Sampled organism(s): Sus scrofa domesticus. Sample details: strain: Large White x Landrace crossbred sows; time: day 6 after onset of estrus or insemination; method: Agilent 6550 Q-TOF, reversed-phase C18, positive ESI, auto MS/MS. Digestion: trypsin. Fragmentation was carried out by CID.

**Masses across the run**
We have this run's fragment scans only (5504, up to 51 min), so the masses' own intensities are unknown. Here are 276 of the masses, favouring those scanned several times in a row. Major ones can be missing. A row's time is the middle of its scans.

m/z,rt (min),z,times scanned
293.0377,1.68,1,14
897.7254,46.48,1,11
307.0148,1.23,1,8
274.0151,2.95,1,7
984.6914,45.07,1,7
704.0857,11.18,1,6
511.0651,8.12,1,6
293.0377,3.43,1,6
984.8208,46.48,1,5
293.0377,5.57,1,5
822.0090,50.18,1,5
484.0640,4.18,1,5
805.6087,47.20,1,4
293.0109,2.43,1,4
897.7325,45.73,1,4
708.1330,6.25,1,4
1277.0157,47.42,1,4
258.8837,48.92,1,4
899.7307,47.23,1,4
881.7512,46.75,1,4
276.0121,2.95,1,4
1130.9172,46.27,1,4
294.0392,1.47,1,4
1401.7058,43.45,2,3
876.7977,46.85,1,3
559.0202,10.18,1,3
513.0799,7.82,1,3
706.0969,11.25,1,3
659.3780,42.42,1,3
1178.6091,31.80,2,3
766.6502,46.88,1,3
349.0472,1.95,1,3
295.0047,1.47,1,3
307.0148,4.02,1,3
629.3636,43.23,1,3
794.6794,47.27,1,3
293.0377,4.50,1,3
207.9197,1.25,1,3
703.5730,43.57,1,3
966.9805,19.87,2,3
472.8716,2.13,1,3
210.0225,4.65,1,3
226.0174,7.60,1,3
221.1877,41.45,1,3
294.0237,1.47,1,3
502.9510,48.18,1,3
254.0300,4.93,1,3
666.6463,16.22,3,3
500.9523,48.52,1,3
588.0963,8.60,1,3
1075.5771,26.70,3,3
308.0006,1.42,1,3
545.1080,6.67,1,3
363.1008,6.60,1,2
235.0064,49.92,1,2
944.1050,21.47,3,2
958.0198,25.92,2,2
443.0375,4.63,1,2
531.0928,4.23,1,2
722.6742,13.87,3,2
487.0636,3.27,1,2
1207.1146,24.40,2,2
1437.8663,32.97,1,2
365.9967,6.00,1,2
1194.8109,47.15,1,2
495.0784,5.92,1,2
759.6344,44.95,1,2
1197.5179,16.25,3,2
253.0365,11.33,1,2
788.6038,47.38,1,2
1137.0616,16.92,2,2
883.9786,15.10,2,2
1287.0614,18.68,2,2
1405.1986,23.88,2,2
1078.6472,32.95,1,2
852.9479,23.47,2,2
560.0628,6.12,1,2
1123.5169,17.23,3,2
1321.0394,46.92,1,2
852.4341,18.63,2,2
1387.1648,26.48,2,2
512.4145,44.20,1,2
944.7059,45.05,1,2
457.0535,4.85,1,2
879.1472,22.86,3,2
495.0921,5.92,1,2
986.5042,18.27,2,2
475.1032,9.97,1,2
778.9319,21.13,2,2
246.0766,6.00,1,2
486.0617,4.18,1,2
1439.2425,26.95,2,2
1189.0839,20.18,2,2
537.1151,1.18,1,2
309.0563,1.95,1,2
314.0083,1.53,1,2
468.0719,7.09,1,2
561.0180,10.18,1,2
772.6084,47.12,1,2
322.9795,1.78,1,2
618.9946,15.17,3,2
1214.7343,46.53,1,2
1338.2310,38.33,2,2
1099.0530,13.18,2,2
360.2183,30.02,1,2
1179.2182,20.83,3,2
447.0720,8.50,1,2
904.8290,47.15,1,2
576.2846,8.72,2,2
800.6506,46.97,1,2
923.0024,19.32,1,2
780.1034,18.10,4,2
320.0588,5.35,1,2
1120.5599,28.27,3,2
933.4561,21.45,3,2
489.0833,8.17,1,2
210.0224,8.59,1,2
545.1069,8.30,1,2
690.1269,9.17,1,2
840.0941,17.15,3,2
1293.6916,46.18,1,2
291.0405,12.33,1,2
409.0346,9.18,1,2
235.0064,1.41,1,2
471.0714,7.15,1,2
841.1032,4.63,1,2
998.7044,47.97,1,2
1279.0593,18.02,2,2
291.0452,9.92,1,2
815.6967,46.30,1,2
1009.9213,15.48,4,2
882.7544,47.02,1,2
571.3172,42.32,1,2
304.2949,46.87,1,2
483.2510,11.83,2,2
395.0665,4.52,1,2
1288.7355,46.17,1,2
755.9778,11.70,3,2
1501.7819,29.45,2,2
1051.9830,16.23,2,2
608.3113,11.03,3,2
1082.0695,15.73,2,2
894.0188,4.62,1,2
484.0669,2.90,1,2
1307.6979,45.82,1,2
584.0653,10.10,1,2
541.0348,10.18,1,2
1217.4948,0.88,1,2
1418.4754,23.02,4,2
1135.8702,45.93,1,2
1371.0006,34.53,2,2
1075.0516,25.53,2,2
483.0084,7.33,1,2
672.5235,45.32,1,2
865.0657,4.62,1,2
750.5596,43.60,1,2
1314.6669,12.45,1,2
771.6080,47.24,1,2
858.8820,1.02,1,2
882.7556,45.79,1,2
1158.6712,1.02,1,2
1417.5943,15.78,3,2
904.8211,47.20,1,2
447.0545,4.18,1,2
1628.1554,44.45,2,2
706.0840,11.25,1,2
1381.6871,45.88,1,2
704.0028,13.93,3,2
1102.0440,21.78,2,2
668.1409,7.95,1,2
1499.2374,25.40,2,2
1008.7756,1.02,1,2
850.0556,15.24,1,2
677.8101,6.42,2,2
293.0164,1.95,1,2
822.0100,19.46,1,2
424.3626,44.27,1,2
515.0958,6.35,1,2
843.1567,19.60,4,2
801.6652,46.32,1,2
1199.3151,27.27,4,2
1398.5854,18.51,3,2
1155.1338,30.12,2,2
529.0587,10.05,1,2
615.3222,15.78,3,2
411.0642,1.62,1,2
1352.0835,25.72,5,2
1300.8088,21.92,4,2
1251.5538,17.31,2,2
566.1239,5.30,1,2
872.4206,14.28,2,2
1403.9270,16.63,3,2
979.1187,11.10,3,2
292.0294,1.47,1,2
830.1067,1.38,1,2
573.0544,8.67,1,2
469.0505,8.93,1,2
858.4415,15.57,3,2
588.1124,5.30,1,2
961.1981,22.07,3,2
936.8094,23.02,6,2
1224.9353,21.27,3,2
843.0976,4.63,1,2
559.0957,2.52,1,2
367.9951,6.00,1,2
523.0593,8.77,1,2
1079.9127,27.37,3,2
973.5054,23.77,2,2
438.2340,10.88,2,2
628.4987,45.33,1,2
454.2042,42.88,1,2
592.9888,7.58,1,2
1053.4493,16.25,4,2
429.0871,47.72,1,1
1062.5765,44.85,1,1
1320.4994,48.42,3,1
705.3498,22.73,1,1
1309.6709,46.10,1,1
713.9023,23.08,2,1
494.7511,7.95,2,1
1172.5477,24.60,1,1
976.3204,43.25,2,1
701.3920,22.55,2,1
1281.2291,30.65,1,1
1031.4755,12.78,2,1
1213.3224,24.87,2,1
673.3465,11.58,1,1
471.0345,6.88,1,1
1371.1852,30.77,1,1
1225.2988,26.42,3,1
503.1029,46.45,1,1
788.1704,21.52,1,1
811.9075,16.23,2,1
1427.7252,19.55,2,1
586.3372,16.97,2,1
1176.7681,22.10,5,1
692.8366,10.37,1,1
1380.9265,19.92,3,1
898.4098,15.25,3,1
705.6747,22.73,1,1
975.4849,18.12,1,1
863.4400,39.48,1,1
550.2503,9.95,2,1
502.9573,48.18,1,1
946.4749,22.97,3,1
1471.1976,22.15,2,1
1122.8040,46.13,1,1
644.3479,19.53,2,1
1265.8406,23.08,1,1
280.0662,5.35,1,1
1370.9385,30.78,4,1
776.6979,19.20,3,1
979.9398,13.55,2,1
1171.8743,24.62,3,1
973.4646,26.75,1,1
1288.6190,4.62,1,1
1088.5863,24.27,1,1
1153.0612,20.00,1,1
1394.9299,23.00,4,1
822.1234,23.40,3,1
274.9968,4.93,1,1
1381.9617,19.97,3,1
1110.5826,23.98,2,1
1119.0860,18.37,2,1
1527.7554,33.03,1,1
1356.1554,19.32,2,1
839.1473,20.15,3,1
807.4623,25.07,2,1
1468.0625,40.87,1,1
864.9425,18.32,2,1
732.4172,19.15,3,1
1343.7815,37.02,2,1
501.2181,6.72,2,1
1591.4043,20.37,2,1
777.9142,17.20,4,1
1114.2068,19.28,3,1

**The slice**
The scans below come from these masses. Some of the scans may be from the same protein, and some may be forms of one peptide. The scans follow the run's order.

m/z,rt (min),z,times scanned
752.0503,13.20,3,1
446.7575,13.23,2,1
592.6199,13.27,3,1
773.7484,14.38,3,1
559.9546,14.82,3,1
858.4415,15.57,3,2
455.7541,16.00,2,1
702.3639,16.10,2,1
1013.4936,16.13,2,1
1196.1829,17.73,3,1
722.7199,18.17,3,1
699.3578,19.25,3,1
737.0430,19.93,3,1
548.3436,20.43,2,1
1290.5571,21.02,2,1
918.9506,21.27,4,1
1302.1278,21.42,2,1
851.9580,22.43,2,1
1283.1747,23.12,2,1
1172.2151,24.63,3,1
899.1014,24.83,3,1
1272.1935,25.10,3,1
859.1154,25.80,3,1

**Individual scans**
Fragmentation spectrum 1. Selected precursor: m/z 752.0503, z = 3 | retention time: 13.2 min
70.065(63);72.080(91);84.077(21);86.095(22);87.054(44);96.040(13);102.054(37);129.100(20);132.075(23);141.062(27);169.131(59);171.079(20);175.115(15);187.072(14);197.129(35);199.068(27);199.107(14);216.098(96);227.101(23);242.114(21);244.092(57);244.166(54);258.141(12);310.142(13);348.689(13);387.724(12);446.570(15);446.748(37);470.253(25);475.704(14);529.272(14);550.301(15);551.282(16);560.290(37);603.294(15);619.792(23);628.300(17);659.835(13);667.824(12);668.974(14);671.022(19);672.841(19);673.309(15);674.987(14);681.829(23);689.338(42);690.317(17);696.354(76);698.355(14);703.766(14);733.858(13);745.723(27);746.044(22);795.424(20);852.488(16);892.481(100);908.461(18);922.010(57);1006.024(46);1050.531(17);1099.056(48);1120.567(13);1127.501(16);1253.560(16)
ID: GE[+57.0215]PVSADKYVTSAPVPEPEPK - very low, 35%; or anything else - medium, 65%
Protein: Ig mu chain C region (A0A8D0SB03), if the peptide is right
Peak annotations: y8 = 892.481, a2 = 216.098, imm(V) = 72.080, y6 = 696.354, imm(P) = 70.065, int. PV-CO = 169.131, b2 = 244.092, y2 = 244.166, y20++ = 1099.056, y19++ = 1006.024, y8++ = 446.748, imm(E) = 102.054, int. PV = 197.129, int. PE = 227.101, b13++ = 681.829, prec-H2O+++ = 746.044, y7 = 795.424, y10 = 1050.531, b13-NH3++ = 673.309, int. PE-CO = 199.107, int. AD = 187.072, y13-H2O++ = 698.355

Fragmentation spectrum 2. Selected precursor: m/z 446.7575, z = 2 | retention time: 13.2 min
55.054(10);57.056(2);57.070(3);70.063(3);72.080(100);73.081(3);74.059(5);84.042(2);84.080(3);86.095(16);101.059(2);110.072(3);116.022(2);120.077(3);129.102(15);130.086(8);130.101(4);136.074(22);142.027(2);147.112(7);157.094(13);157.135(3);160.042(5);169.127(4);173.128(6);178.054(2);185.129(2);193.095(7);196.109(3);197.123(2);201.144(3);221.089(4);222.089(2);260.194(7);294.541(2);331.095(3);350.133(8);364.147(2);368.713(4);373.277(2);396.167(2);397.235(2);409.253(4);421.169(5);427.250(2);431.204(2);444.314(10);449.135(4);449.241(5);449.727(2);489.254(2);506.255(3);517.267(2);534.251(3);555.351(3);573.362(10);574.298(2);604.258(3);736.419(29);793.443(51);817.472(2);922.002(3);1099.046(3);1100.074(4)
ID: VGYEAILK - high, 99%
Protein: G protein-coupled receptor class C group 5 member C (GPRC5C, A0A287BM30)
Peak annotations: imm(V) = 72.080, y7 = 793.443, y6 = 736.419, imm(Y) = 136.074, imm(L/I) = 86.095, a2 = 129.102, b2 = 157.094, y5 = 573.362, y4 = 444.314, int. GYE = 350.133, y1-NH3 = 130.086, y2 = 260.194, y1 = 147.112, int. GY-CO = 193.095, int. GYEA = 421.169, y6++ = 368.713, int. GY = 221.089, y5-H2O = 555.351, imm(K-NH3) = 84.080, int. AI = 185.129, int. YEA = 364.147, int. EAIL = 427.250, y3 = 373.277

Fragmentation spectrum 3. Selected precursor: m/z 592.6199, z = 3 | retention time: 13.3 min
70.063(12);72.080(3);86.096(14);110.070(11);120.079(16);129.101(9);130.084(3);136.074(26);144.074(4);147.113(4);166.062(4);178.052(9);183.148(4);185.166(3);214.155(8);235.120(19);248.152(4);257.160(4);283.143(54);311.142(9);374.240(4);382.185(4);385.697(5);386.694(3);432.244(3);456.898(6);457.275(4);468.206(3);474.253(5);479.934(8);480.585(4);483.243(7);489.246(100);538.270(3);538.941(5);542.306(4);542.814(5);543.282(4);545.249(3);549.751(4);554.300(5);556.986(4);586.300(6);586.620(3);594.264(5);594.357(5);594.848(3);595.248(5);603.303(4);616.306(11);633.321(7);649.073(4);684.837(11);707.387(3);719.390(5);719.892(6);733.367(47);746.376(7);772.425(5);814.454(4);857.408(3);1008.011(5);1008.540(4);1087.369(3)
ID: YFPHFNLSHGSDQVK - high, 99%
Protein: Hemoglobin subunit alpha (HBA, P01965) (or a close relative)
Peak annotations: y13+++ = 489.246, a2 = 283.143, y13++ = 733.367, imm(Y) = 136.074, int. PH = 235.120, imm(F) = 120.079, imm(L/I) = 86.096, imm(P) = 70.063, y12++ = 684.837, imm(H) = 110.070, y11++ = 616.306, y1-H2O = 129.101, b2 = 311.142, y6 = 633.321, y7++ = 385.697, int. FPH = 382.185, y3 = 374.240, y1 = 147.113, y14+++ = 538.270, prec-H2O+++ = 586.620, b4 = 545.249, imm(V) = 72.080, y8 = 857.408

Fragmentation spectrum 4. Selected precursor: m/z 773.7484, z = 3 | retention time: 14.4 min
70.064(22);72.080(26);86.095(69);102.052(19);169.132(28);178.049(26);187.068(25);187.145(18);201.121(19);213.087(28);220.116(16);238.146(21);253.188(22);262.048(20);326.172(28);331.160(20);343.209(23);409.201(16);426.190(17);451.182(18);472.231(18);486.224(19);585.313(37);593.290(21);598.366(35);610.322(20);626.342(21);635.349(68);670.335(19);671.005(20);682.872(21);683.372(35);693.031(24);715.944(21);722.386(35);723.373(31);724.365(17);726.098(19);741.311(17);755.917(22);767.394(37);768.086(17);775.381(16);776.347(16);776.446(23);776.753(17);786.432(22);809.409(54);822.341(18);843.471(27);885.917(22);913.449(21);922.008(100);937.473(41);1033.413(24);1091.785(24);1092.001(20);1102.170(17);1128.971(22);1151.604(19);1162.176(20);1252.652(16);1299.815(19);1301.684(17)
ID: RVVSGVSTGPVETLQSSPVTYR - fairly high, 90%
Protein: Ig mu chain C region (A0A8D0SB03)
Peak annotations: imm(L/I) = 86.095, y5 = 635.349, y7 = 809.409, y8 = 937.473, y14++ = 767.394, b14-NH3++ = 683.372, y6 = 722.386, b6 = 598.366, int. PVE = 326.172, b9 = 843.471, imm(V) = 72.080, b7++ = 343.209, b8 = 786.432, b15++ = 755.917, imm(P) = 70.064, b13-H2O++ = 626.342, b14-H2O++ = 682.872, int. SGVS = 331.160, y10 = 1151.604, prec-NH3+++ = 768.086, y3++ = 220.116, b13-NH3 = 1252.652

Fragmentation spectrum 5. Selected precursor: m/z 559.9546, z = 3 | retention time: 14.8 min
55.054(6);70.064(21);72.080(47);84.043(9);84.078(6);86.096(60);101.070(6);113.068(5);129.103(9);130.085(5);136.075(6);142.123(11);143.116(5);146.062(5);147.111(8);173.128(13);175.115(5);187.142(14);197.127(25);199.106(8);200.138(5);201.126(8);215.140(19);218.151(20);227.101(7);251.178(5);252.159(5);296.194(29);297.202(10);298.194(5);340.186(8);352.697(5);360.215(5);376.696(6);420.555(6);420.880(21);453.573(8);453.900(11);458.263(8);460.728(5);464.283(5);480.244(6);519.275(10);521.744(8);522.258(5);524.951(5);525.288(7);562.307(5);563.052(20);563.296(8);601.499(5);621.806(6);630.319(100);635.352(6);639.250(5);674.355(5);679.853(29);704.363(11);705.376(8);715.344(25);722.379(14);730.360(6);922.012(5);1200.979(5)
ID: HLGDVISIQPC[+57.0215]PDVK - medium, 70%; or anything else - very low, 30%
Protein: Transitional endoplasmic reticulum ATPase (VCP, P03974), if the peptide is right
Peak annotations: imm(L/I) = 86.096, imm(V) = 72.080, y6 = 715.344, imm(P) = 70.064, b7 = 722.379, b7-H2O = 704.363, y1-H2O = 129.103, imm(Q-NH3) = 84.043, y1 = 147.111, y4 = 458.263, b6 = 635.352, imm(Q) = 101.070, b5 = 522.258, y1-NH3 = 130.085

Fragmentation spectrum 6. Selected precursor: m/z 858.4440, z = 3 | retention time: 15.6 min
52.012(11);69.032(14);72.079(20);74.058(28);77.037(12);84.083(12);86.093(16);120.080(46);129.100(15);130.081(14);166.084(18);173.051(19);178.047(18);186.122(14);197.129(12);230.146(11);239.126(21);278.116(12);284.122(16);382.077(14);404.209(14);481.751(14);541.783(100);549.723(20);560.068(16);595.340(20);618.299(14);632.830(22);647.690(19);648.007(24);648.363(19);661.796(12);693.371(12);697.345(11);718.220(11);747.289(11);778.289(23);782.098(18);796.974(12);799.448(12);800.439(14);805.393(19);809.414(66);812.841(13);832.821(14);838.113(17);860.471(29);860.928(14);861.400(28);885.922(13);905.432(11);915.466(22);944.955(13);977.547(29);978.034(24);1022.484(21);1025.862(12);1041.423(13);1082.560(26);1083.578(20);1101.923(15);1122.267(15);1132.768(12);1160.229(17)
ID: KKVEVIDLTIESSSDEEDLPPTK as its M+1 isotope - low, 40%; or KKPRSDEEASPLHPASTQHAC[+57.0215]AR - very low, 5%; or anything else - low, 55%
Different peptides fit this precursor.
Peak annotations (top candidate): imm(V) = 72.079, b2++ = 129.100, y2-H2O = 230.146

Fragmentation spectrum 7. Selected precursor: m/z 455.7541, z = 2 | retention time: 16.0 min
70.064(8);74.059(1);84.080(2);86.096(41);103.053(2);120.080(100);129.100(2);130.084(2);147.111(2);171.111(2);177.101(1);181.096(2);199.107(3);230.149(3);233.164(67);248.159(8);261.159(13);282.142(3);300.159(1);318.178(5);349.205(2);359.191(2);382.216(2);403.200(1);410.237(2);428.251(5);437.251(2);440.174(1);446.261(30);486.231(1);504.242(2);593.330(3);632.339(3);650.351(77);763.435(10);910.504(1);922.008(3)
ID: FLGFPTTK - high, 99%
Protein: Hemoglobin subunit alpha (HBA, P01965) (or a close relative)
Peak annotations: imm(F) = 120.080, y6 = 650.351, a2 = 233.164, imm(L/I) = 86.096, y4 = 446.261, b2 = 261.159, y7 = 763.435, y2 = 248.159, imm(P) = 70.064, y4-H2O = 428.251, b3 = 318.178, y2-H2O = 230.149, int. PT = 199.107, y5 = 593.330, y6-H2O = 632.339, y3 = 349.205, y1-H2O = 129.100, y1 = 147.111, y7++ = 382.216, int. PT-H2O = 181.096, imm(K-NH3) = 84.080, int. LG = 171.111, y1-NH3 = 130.084, imm(T) = 74.059, prec = 910.504

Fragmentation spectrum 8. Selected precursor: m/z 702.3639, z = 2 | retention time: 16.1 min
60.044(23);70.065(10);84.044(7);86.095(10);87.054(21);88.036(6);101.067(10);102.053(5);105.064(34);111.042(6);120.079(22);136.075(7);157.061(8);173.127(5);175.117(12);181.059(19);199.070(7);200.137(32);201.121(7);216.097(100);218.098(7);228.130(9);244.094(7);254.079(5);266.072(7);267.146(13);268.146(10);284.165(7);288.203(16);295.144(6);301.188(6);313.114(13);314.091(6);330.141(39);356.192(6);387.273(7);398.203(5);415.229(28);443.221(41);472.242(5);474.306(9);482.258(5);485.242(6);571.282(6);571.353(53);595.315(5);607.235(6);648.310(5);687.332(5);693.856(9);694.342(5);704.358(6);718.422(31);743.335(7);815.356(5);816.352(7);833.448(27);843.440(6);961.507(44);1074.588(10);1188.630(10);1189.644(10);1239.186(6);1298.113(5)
ID: SQNIQDFPSVLR - high, 99%
Protein: Ig mu chain C region (A0A8D0SB03)
Peak annotations: b2 = 216.097, y5 = 571.353, y8 = 961.507, b4 = 443.221, b3 = 330.141, y6 = 718.422, a4 = 415.229, y7 = 833.448, a1 = 60.044, imm(F) = 120.079, imm(N) = 87.054, y2 = 288.203, b3-NH3 = 313.114, y1 = 175.117, y9 = 1074.588, imm(P) = 70.065, y10 = 1188.630, imm(L/I) = 86.095, y4 = 474.306, prec-NH3++ = 693.856, b7-NH3 = 816.352, b2-NH3 = 199.070, y3 = 387.273, imm(Q-NH3) = 84.044, b5 = 571.282, int. QNI = 356.192, b7-H2O = 815.356

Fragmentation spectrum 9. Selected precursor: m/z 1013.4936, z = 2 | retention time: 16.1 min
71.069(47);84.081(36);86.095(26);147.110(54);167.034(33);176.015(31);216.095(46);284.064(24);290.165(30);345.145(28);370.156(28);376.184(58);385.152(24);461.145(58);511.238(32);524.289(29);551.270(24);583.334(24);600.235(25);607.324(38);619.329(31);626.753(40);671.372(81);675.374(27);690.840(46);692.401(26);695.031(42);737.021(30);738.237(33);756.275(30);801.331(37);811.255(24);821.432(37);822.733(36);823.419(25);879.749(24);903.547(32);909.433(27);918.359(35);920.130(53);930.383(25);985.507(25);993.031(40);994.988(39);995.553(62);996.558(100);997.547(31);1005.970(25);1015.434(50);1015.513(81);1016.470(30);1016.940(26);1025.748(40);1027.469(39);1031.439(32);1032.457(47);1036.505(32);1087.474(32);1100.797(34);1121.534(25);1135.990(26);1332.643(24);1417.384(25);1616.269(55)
ID: SQELC[+57.0215]GNEIPQVPELGQK - fairly high, 90%
Protein: PZP alpha-2-macroglobulin like (PZP, A0A8D0PV72)
Peak annotations: y6 = 671.372, y9 = 995.553, b2 = 216.095, imm(K-NH3) = 84.081, b8 = 918.359, b9 = 1031.439, b3 = 345.145, imm(L/I) = 86.095, b5-H2O = 600.235

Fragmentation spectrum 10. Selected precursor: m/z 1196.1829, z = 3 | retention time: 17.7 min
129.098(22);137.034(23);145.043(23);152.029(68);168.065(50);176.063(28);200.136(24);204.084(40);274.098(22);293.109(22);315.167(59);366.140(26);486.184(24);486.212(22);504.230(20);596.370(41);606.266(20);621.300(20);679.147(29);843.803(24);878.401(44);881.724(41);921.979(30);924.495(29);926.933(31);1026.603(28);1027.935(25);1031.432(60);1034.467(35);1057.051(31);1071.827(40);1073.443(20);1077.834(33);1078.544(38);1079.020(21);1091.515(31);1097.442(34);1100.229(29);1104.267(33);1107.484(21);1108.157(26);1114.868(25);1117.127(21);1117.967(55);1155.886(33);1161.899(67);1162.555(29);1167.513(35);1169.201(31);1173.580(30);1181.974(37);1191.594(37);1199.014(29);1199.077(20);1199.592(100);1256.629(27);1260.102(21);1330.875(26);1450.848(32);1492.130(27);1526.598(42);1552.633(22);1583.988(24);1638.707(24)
ID: KADYQVVDDEIEADLEENDASEDDIDDGFRR - low, 60%; or anything else - low, 40%
Protein: Calpain-2 catalytic subunit (A0A8D1V4E1), if the peptide is right
Peak annotations: b3 = 315.167, b9 = 1034.467, b2 = 200.136

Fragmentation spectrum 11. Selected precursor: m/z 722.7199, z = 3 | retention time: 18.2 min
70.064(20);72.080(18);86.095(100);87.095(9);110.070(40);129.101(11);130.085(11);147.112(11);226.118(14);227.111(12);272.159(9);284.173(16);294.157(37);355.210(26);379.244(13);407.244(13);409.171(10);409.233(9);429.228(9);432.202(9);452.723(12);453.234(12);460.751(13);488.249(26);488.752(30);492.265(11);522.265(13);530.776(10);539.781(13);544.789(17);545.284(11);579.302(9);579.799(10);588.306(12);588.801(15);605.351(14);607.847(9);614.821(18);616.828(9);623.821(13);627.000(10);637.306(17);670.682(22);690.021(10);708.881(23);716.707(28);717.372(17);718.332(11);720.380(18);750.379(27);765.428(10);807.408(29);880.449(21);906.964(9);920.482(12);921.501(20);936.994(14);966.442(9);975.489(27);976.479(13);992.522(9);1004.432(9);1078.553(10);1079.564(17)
ID: VGHLDDLPGALSALSDLHAHK - high, 99%
Protein: Hemoglobin subunit alpha (HBA, P01965) (or a close relative)
Peak annotations: imm(L/I) = 86.095, imm(H) = 110.070, b3 = 294.157, b10++ 13C = 488.752, y7 = 807.408, prec-H2O+++ = 716.707, b7 = 750.379, b10 = 975.489, b10++ = 488.249, y3 = 355.210, y14++ = 708.881, y19+++ = 670.682, y17++ = 880.449, imm(P) = 70.064, y6 = 720.380, imm(V) = 72.080, b13-H2O++ = 614.821, b11++ = 544.789, b6 = 637.306, y2 = 284.173, y5 = 605.351, y18++ = 936.994, int. PGA = 226.118, a4 = 379.244, b13++ = 623.821, y10++ = 539.781, b4 = 407.244, y8++ = 460.751, b5 = 522.265, b9++ = 452.723, b12++ = 588.306, y8 = 920.482, y1-NH3 = 130.085, a2 = 129.101, y1 = 147.112, y4 = 492.265, y10 = 1078.553, y10-H2O++ = 530.776, y15++ = 765.428, b12-H2O++ 13C = 579.799, int. ALS = 272.159, b12-H2O++ = 579.302

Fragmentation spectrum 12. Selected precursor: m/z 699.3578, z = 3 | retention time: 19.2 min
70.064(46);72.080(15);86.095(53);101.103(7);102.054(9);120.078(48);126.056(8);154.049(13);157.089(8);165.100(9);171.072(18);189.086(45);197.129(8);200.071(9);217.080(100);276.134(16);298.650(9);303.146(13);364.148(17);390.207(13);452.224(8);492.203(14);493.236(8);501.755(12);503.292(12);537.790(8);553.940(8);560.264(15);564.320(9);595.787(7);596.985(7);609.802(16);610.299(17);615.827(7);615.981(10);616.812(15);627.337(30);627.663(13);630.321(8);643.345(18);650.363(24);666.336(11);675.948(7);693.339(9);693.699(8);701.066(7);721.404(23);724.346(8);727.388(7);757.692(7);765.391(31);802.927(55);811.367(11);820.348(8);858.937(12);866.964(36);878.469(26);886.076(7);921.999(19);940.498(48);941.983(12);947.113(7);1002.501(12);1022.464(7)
ID: SEFQYRPGGPVIDFLNTR - high, 99%
Protein: Mucin 4, cell surface associated (A0A4X1TNC5)
Peak annotations: b2 = 217.080, y14++ = 802.927, imm(L/I) = 86.095, imm(F) = 120.078, y16++ = 940.498, imm(P) = 70.064, a2 = 189.086, y15++ = 866.964, y6 = 765.391, y7 = 878.469, y5 = 650.363, y13++ = 721.404, y12++ = 643.345, b3 = 364.148, b11++ 13C = 610.299, b11++ = 609.802, int. FQ = 276.134, imm(V) = 72.080, b10++ = 560.264, b4 = 492.203, y3 = 390.207, y4 = 503.292, b12++ = 666.336, b6 = 811.367, imm(E) = 102.054, y9++ = 537.790, int. PV = 197.129, b9 = 1022.464

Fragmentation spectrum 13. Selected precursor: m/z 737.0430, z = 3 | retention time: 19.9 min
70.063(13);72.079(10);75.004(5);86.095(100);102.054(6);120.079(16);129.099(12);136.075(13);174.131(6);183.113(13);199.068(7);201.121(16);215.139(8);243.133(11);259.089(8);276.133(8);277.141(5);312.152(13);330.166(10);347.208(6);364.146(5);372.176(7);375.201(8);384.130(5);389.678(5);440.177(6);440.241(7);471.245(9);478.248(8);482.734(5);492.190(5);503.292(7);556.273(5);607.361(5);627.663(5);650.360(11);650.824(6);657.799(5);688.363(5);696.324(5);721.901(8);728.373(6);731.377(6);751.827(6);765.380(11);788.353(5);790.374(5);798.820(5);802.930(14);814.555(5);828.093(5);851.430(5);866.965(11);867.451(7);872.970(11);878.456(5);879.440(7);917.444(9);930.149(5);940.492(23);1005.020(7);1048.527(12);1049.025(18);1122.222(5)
Compared with scan 12, the neutral mass is about 113.06 Da heavier. Shared peaks include that scan's y4, y5, y6, y7, y14++, y15++ and y16++.
ID: ISEFQYRPGGPVIDFLNTR - high, 99%
Protein: Mucin 4, cell surface associated (A0A4X1TNC5)
Peak annotations: imm(L/I) = 86.095, y16++ = 940.492, y18++ 13C = 1049.025, imm(F) = 120.079, b2 = 201.121, y14++ = 802.930, imm(Y) = 136.075, b3-H2O = 312.152, b2-H2O = 183.113, imm(P) = 70.063, y18++ = 1048.527, y6 = 765.380, y5 = 650.360, y15++ = 866.965, b3 = 330.166, imm(V) = 72.079, int. FLN = 375.201, int. FQ = 276.133, y17++ = 1005.020, y4 = 503.292, imm(E) = 102.054, prec-NH3+++ = 731.377, int. SEF = 364.146, y7 = 878.456

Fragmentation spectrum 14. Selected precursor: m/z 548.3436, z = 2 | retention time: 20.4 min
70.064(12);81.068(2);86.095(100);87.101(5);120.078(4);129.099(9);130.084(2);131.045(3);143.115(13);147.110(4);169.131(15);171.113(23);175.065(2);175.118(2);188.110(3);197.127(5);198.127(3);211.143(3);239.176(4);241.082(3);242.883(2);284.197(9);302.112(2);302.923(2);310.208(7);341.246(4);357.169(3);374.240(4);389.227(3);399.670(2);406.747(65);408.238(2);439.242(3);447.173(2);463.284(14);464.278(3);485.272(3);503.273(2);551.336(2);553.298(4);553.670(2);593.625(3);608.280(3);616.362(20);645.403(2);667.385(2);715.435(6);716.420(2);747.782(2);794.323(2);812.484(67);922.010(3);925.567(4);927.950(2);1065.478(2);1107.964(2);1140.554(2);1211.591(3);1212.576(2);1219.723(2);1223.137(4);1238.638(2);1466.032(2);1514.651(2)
ID: GLLPVLENLK - high, 99%
Protein: Apolipoprotein A-I (APOA1, P18648)
Peak annotations: imm(L/I) = 86.095, y7 = 812.484, y7++ = 406.747, b2 = 171.113, y5 = 616.362, int. PV-CO = 169.131, y8++ = 463.284, imm(P) = 70.064, b3 = 284.197, y6 = 715.435, int. PV = 197.127, int. PVLEN = 553.298, y8 = 925.567, y3 = 374.240, int. LP = 211.143, y4-H2O = 485.272, y4 = 503.273, y1-NH3 = 130.084

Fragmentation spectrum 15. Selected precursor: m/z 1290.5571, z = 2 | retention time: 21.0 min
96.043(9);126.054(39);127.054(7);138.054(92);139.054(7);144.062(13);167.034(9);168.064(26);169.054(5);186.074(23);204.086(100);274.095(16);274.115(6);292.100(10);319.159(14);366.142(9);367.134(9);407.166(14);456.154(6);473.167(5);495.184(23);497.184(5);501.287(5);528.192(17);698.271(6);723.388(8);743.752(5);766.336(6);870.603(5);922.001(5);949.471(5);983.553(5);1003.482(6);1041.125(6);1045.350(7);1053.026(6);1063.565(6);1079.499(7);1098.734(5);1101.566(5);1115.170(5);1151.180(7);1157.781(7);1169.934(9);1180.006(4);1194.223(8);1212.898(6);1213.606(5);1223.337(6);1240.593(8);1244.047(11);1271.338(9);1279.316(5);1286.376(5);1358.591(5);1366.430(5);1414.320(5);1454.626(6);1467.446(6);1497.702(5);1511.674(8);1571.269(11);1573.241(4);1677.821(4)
ID: unidentified

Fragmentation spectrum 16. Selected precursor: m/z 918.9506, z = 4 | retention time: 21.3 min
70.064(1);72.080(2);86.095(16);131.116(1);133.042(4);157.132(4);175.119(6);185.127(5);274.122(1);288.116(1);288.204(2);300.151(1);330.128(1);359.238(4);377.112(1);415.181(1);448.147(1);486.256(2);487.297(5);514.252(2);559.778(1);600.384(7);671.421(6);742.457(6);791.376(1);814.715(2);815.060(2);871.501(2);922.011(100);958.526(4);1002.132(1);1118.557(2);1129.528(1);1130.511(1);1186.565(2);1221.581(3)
ID: LADDVDLEQVANETHGHVGADLAALC[+57.0215]SEAALQAIR - fairly high, 90%
Protein: Transitional endoplasmic reticulum ATPase (VCP, P03974)
Peak annotations: imm(L/I) = 86.095, y5 = 600.384, y7 = 742.457, y1 = 175.119, y6 = 671.421, y4 = 487.297, b2 = 185.127, y9 = 958.526, a2 = 157.132, imm(C(cam)) = 133.042, y3 = 359.238, b24++ = 1221.581, y10 = 1118.557, y2 = 288.204, y8 = 871.501, imm(V) = 72.080, a5 = 486.256, b5 = 514.252, b24+++ = 814.715, b4 = 415.181, int. C[+57.0215]SE = 377.112, int. DDV = 330.128, y10++ = 559.778, b3 = 300.151, int. SEA = 288.116, int. C[+57.0215]SEA = 448.147

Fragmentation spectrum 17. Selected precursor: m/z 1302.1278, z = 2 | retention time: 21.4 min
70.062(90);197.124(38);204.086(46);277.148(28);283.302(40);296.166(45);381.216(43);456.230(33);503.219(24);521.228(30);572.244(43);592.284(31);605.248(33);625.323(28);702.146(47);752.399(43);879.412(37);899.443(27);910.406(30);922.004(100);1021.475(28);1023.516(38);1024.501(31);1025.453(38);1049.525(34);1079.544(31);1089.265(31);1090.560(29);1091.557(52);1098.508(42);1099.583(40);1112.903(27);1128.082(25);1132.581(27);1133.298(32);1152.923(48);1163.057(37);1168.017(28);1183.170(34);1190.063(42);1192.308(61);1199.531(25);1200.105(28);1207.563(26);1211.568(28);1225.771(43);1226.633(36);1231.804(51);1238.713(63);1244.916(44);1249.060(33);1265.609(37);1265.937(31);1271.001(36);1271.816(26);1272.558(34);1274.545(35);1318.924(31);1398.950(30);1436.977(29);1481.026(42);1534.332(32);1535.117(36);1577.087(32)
ID: [-17.0265]-QNPPTSGNVVIFDEVITNQEGAYK - low, 60%; or anything else - low, 40%
Protein: Complement C1q subcomponent subunit A (C1QA, Q69DL0), if the peptide is right
Peak annotations: imm(P) = 70.062, y3 = 381.216, y9 = 1023.516, b5 = 521.228, b11 = 1090.560, b5-H2O = 503.219

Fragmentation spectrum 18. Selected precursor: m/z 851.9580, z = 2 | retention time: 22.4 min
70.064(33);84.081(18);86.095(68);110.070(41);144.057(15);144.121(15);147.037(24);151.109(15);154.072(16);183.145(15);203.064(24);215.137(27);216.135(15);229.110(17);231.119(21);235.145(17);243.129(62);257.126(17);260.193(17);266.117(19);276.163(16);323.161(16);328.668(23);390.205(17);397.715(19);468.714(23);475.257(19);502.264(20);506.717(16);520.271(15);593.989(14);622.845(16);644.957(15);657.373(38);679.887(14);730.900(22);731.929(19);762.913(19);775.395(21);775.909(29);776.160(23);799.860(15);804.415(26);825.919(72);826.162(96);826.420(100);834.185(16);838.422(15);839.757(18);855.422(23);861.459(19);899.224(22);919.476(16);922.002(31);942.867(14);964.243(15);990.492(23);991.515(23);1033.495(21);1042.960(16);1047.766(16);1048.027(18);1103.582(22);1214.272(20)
ID: IEFPILADSSELQLK - fairly high, 90%
Protein: CD109 molecule (A0A8D1YUA6)
Peak annotations: imm(L/I) = 86.095, b2 = 243.129, y12++ = 657.373, imm(P) = 70.064, a2 = 215.137, y9 = 990.492, y13++ = 730.900, y10 = 1103.582, imm(K-NH3) = 84.081, b3 = 390.205, y2 = 260.193, y8 = 919.476

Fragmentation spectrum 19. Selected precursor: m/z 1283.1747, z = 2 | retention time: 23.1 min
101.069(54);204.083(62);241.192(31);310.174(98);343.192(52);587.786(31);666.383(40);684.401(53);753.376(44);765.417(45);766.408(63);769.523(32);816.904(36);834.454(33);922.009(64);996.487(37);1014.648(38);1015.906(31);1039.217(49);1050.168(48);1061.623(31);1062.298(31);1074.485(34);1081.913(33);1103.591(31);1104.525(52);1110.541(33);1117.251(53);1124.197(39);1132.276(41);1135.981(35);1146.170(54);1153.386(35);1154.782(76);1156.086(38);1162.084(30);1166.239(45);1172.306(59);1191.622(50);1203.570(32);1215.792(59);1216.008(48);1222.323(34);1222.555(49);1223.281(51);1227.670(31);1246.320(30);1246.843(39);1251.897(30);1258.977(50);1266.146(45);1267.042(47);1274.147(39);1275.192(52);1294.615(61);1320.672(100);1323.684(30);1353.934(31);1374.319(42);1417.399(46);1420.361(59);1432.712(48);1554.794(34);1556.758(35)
ID: LTLQGGLSQLSFPLSEEPTLGSYK - low, 60%; or anything else - low, 40%
Protein: PZP alpha-2-macroglobulin like (PZP, A0A8D0PV72), if the peptide is right
Peak annotations: y12 = 1320.672, y2 = 310.174, y7 = 765.417, b7-NH3 = 666.383, prec-H2O++ = 1274.147, y14 = 1554.794, y10 = 1110.541, b12-H2O = 1227.670

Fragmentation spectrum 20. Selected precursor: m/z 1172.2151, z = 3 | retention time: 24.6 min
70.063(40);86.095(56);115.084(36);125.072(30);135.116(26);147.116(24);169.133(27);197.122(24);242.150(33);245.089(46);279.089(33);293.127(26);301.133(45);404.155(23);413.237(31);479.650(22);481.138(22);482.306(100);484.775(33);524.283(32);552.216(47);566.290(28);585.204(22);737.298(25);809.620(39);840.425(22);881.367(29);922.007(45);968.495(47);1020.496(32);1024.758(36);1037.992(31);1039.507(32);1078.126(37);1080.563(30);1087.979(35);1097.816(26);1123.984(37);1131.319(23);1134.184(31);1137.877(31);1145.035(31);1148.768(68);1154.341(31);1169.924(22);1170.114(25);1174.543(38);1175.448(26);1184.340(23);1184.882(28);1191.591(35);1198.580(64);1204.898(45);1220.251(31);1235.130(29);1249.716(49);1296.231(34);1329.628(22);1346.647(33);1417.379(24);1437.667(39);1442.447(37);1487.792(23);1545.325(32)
ID: DC[+57.0215]LYFTDNGQIIFPESEYQIFSYSNPPLR as its M+1 isotope - very low, 15%; or DC[+57.0215]LYFTDNGQIIFPESEYQ[+0.9840]IFSYSNPPLR - very low, 10%; or DC[+57.0215]LYFTDN[+0.9840]GQIIFPESEYQIFSYSNPPLR - very low, 5%; or anything else - medium, 70%
Protein: Mucin 4, cell surface associated (A0A4X1TNC5), if the peptide is right
Peak annotations (top candidate): y4 = 482.306, imm(L/I) = 86.095, b4 = 552.216, imm(P) = 70.063, y9 = 1080.563

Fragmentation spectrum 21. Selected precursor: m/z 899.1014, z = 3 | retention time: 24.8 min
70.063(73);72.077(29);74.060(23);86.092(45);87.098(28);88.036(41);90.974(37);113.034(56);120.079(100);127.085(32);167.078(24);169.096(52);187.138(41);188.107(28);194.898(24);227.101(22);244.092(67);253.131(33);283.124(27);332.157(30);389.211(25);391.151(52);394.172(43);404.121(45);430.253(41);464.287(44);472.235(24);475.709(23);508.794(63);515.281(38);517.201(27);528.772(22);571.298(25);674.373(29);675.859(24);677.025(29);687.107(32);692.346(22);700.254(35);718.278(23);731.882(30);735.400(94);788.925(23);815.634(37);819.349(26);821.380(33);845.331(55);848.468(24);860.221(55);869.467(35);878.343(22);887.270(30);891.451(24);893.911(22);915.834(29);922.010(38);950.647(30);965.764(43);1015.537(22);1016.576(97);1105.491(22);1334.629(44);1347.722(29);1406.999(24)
ID: DQC[+57.0215]LEAGALFQDPSFPALPSSLGFK - fairly high, 90%
Protein: Calpain-2 catalytic subunit (A0A8D1V4E1)
Peak annotations: imm(F) = 120.079, y10 = 1016.576, y7 = 735.400, imm(P) = 70.063, b2 = 244.092, y10++ = 508.794, b8 = 845.331, b3 = 404.121, y4 = 464.287, b6-NH3 = 700.254, int. PSF = 332.157, y14++ = 731.882, y13 = 1347.722, y13++ = 674.373, b4 = 517.201, y1++ = 74.060, b10 = 1105.491

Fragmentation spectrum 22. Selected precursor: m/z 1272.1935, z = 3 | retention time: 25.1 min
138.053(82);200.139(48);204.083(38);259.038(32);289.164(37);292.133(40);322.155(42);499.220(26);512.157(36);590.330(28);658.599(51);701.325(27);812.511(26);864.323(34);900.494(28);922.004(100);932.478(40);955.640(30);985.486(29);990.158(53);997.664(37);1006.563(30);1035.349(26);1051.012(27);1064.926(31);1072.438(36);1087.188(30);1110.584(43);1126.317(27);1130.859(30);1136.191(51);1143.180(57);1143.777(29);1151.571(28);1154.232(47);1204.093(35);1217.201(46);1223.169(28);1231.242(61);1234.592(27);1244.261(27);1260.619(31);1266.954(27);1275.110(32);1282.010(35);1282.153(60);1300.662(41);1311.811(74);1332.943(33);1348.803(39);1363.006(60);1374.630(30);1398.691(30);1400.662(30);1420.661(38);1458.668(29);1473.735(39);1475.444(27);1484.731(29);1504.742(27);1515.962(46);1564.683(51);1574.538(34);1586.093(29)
ID: DC[+57.0215]DPTTGETDDEGYEDEYVLEDLEVTIADHIQK - low, 60%; or anything else - low, 40%
Protein: Coatomer subunit gamma (A0A8D0RMQ5), if the peptide is right
Peak annotations: y9-H2O = 1006.563

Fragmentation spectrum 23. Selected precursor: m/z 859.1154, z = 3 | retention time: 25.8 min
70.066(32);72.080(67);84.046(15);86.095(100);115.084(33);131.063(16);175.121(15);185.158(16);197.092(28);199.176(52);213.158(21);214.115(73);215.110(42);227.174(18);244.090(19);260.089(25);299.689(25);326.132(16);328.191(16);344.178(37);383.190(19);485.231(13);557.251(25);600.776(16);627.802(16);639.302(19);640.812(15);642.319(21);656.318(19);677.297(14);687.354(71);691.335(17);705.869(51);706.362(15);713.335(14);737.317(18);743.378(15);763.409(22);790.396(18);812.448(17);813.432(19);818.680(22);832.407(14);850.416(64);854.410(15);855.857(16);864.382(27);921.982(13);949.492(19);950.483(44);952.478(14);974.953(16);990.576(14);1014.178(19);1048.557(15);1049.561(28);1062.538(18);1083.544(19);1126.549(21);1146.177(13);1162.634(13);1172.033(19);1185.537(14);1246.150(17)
ID: VNVEETGGEAVGRLLVVYPWTQR as its M+3 isotope - medium, 80%; or anything else - very low, 20%
Protein: Hemoglobin subunit theta (P04246) (or a close relative), if the peptide is right
Peak annotations: imm(L/I) = 86.095, b2 = 214.115, y5 = 687.354, imm(V) = 72.080, y6 = 850.416, y5++ = 344.178, imm(P) = 70.066, y8 13C = 1049.561, b2-NH3 = 197.092, y7 = 949.492, int. GGE = 244.090, b16++ = 812.448, b13-H2O++ = 640.812, y1 = 175.121, y8 = 1048.557, b14++ = 706.362, y6-H2O = 832.407

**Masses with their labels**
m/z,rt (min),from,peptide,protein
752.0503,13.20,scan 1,GE[+57.0215]PVSADKYVTSAPVPEPEPK (only a guess),"Ig mu chain C region (A0A8D0SB03), if the peptide is right"
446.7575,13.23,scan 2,VGYEAILK,GPRC5C
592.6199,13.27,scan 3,YFPHFNLSHGSDQVK,HBA (or a close relative)
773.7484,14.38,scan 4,RVVSGVSTGPVETLQSSPVTYR,Ig mu chain C region (A0A8D0SB03)
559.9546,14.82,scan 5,HLGDVISIQPC[+57.0215]PDVK (uncertain),"VCP, if the peptide is right"
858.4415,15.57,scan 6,KKVEVIDLTIESSSDEEDLPPTK as its M+1 isotope (only a guess),-
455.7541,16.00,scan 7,FLGFPTTK,HBA (or a close relative)
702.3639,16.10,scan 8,SQNIQDFPSVLR,Ig mu chain C region (A0A8D0SB03)
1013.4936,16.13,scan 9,SQELC[+57.0215]GNEIPQVPELGQK,PZP
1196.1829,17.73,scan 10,KADYQVVDDEIEADLEENDASEDDIDDGFRR (uncertain),"Calpain-2 catalytic subunit (A0A8D1V4E1), if the peptide is right"
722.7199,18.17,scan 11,VGHLDDLPGALSALSDLHAHK,HBA (or a close relative)
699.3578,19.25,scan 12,SEFQYRPGGPVIDFLNTR,"Mucin 4, cell surface associated (A0A4X1TNC5)"
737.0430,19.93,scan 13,ISEFQYRPGGPVIDFLNTR,"Mucin 4, cell surface associated (A0A4X1TNC5)"
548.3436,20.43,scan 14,GLLPVLENLK,APOA1
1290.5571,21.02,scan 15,unknown,-
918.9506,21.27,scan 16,LADDVDLEQVANETHGHVGADLAALC[+57.0215]SEAALQAIR,VCP
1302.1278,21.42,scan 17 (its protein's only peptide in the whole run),[-17.0265]-QNPPTSGNVVIFDEVITNQEGAYK (uncertain),"C1QA, if the peptide is right (rests on one peptide)"
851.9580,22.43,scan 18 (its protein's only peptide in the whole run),IEFPILADSSELQLK,CD109 molecule (A0A8D1YUA6) (rests on one peptide)
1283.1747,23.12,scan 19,LTLQGGLSQLSFPLSEEPTLGSYK (uncertain),"PZP, if the peptide is right"
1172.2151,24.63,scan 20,DC[+57.0215]LYFTDNGQIIFPESEYQIFSYSNPPLR as its M+1 isotope (only a guess),"Mucin 4, cell surface associated (A0A4X1TNC5), if the peptide is right"
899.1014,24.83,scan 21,DQC[+57.0215]LEAGALFQDPSFPALPSSLGFK,Calpain-2 catalytic subunit (A0A8D1V4E1)
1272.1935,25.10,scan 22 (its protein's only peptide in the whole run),DC[+57.0215]DPTTGETDDEGYEDEYVLEDLEVTIADHIQK (uncertain),"Coatomer subunit gamma (A0A8D0RMQ5), if the peptide is right (rests on one peptide)"
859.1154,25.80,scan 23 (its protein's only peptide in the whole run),VNVEETGGEAVGRLLVVYPWTQR as its M+3 isotope (uncertain),"Hemoglobin subunit theta (P04246) (or a close relative), if the peptide is right (rests on one peptide)"

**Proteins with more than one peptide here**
- Scans 3, 7 and 11: 3 peptides of Hemoglobin subunit alpha (HBA, P01965). These scans cover residues 33-40, 42-56 and 70-90 of its 141 residues.
- Scans 4 and 8: 2 peptides of Ig mu chain C region (A0A8D0SB03). These scans cover residues 122-133 and 227-248 of its 526 residues. Scan 1 may belong here too.
- Scans 12 and 13: 2 peptides of Mucin 4, cell surface associated (A0A4X1TNC5). These scans cover residues 998-1016 of its 1180 residues. Scan 20 may belong here too.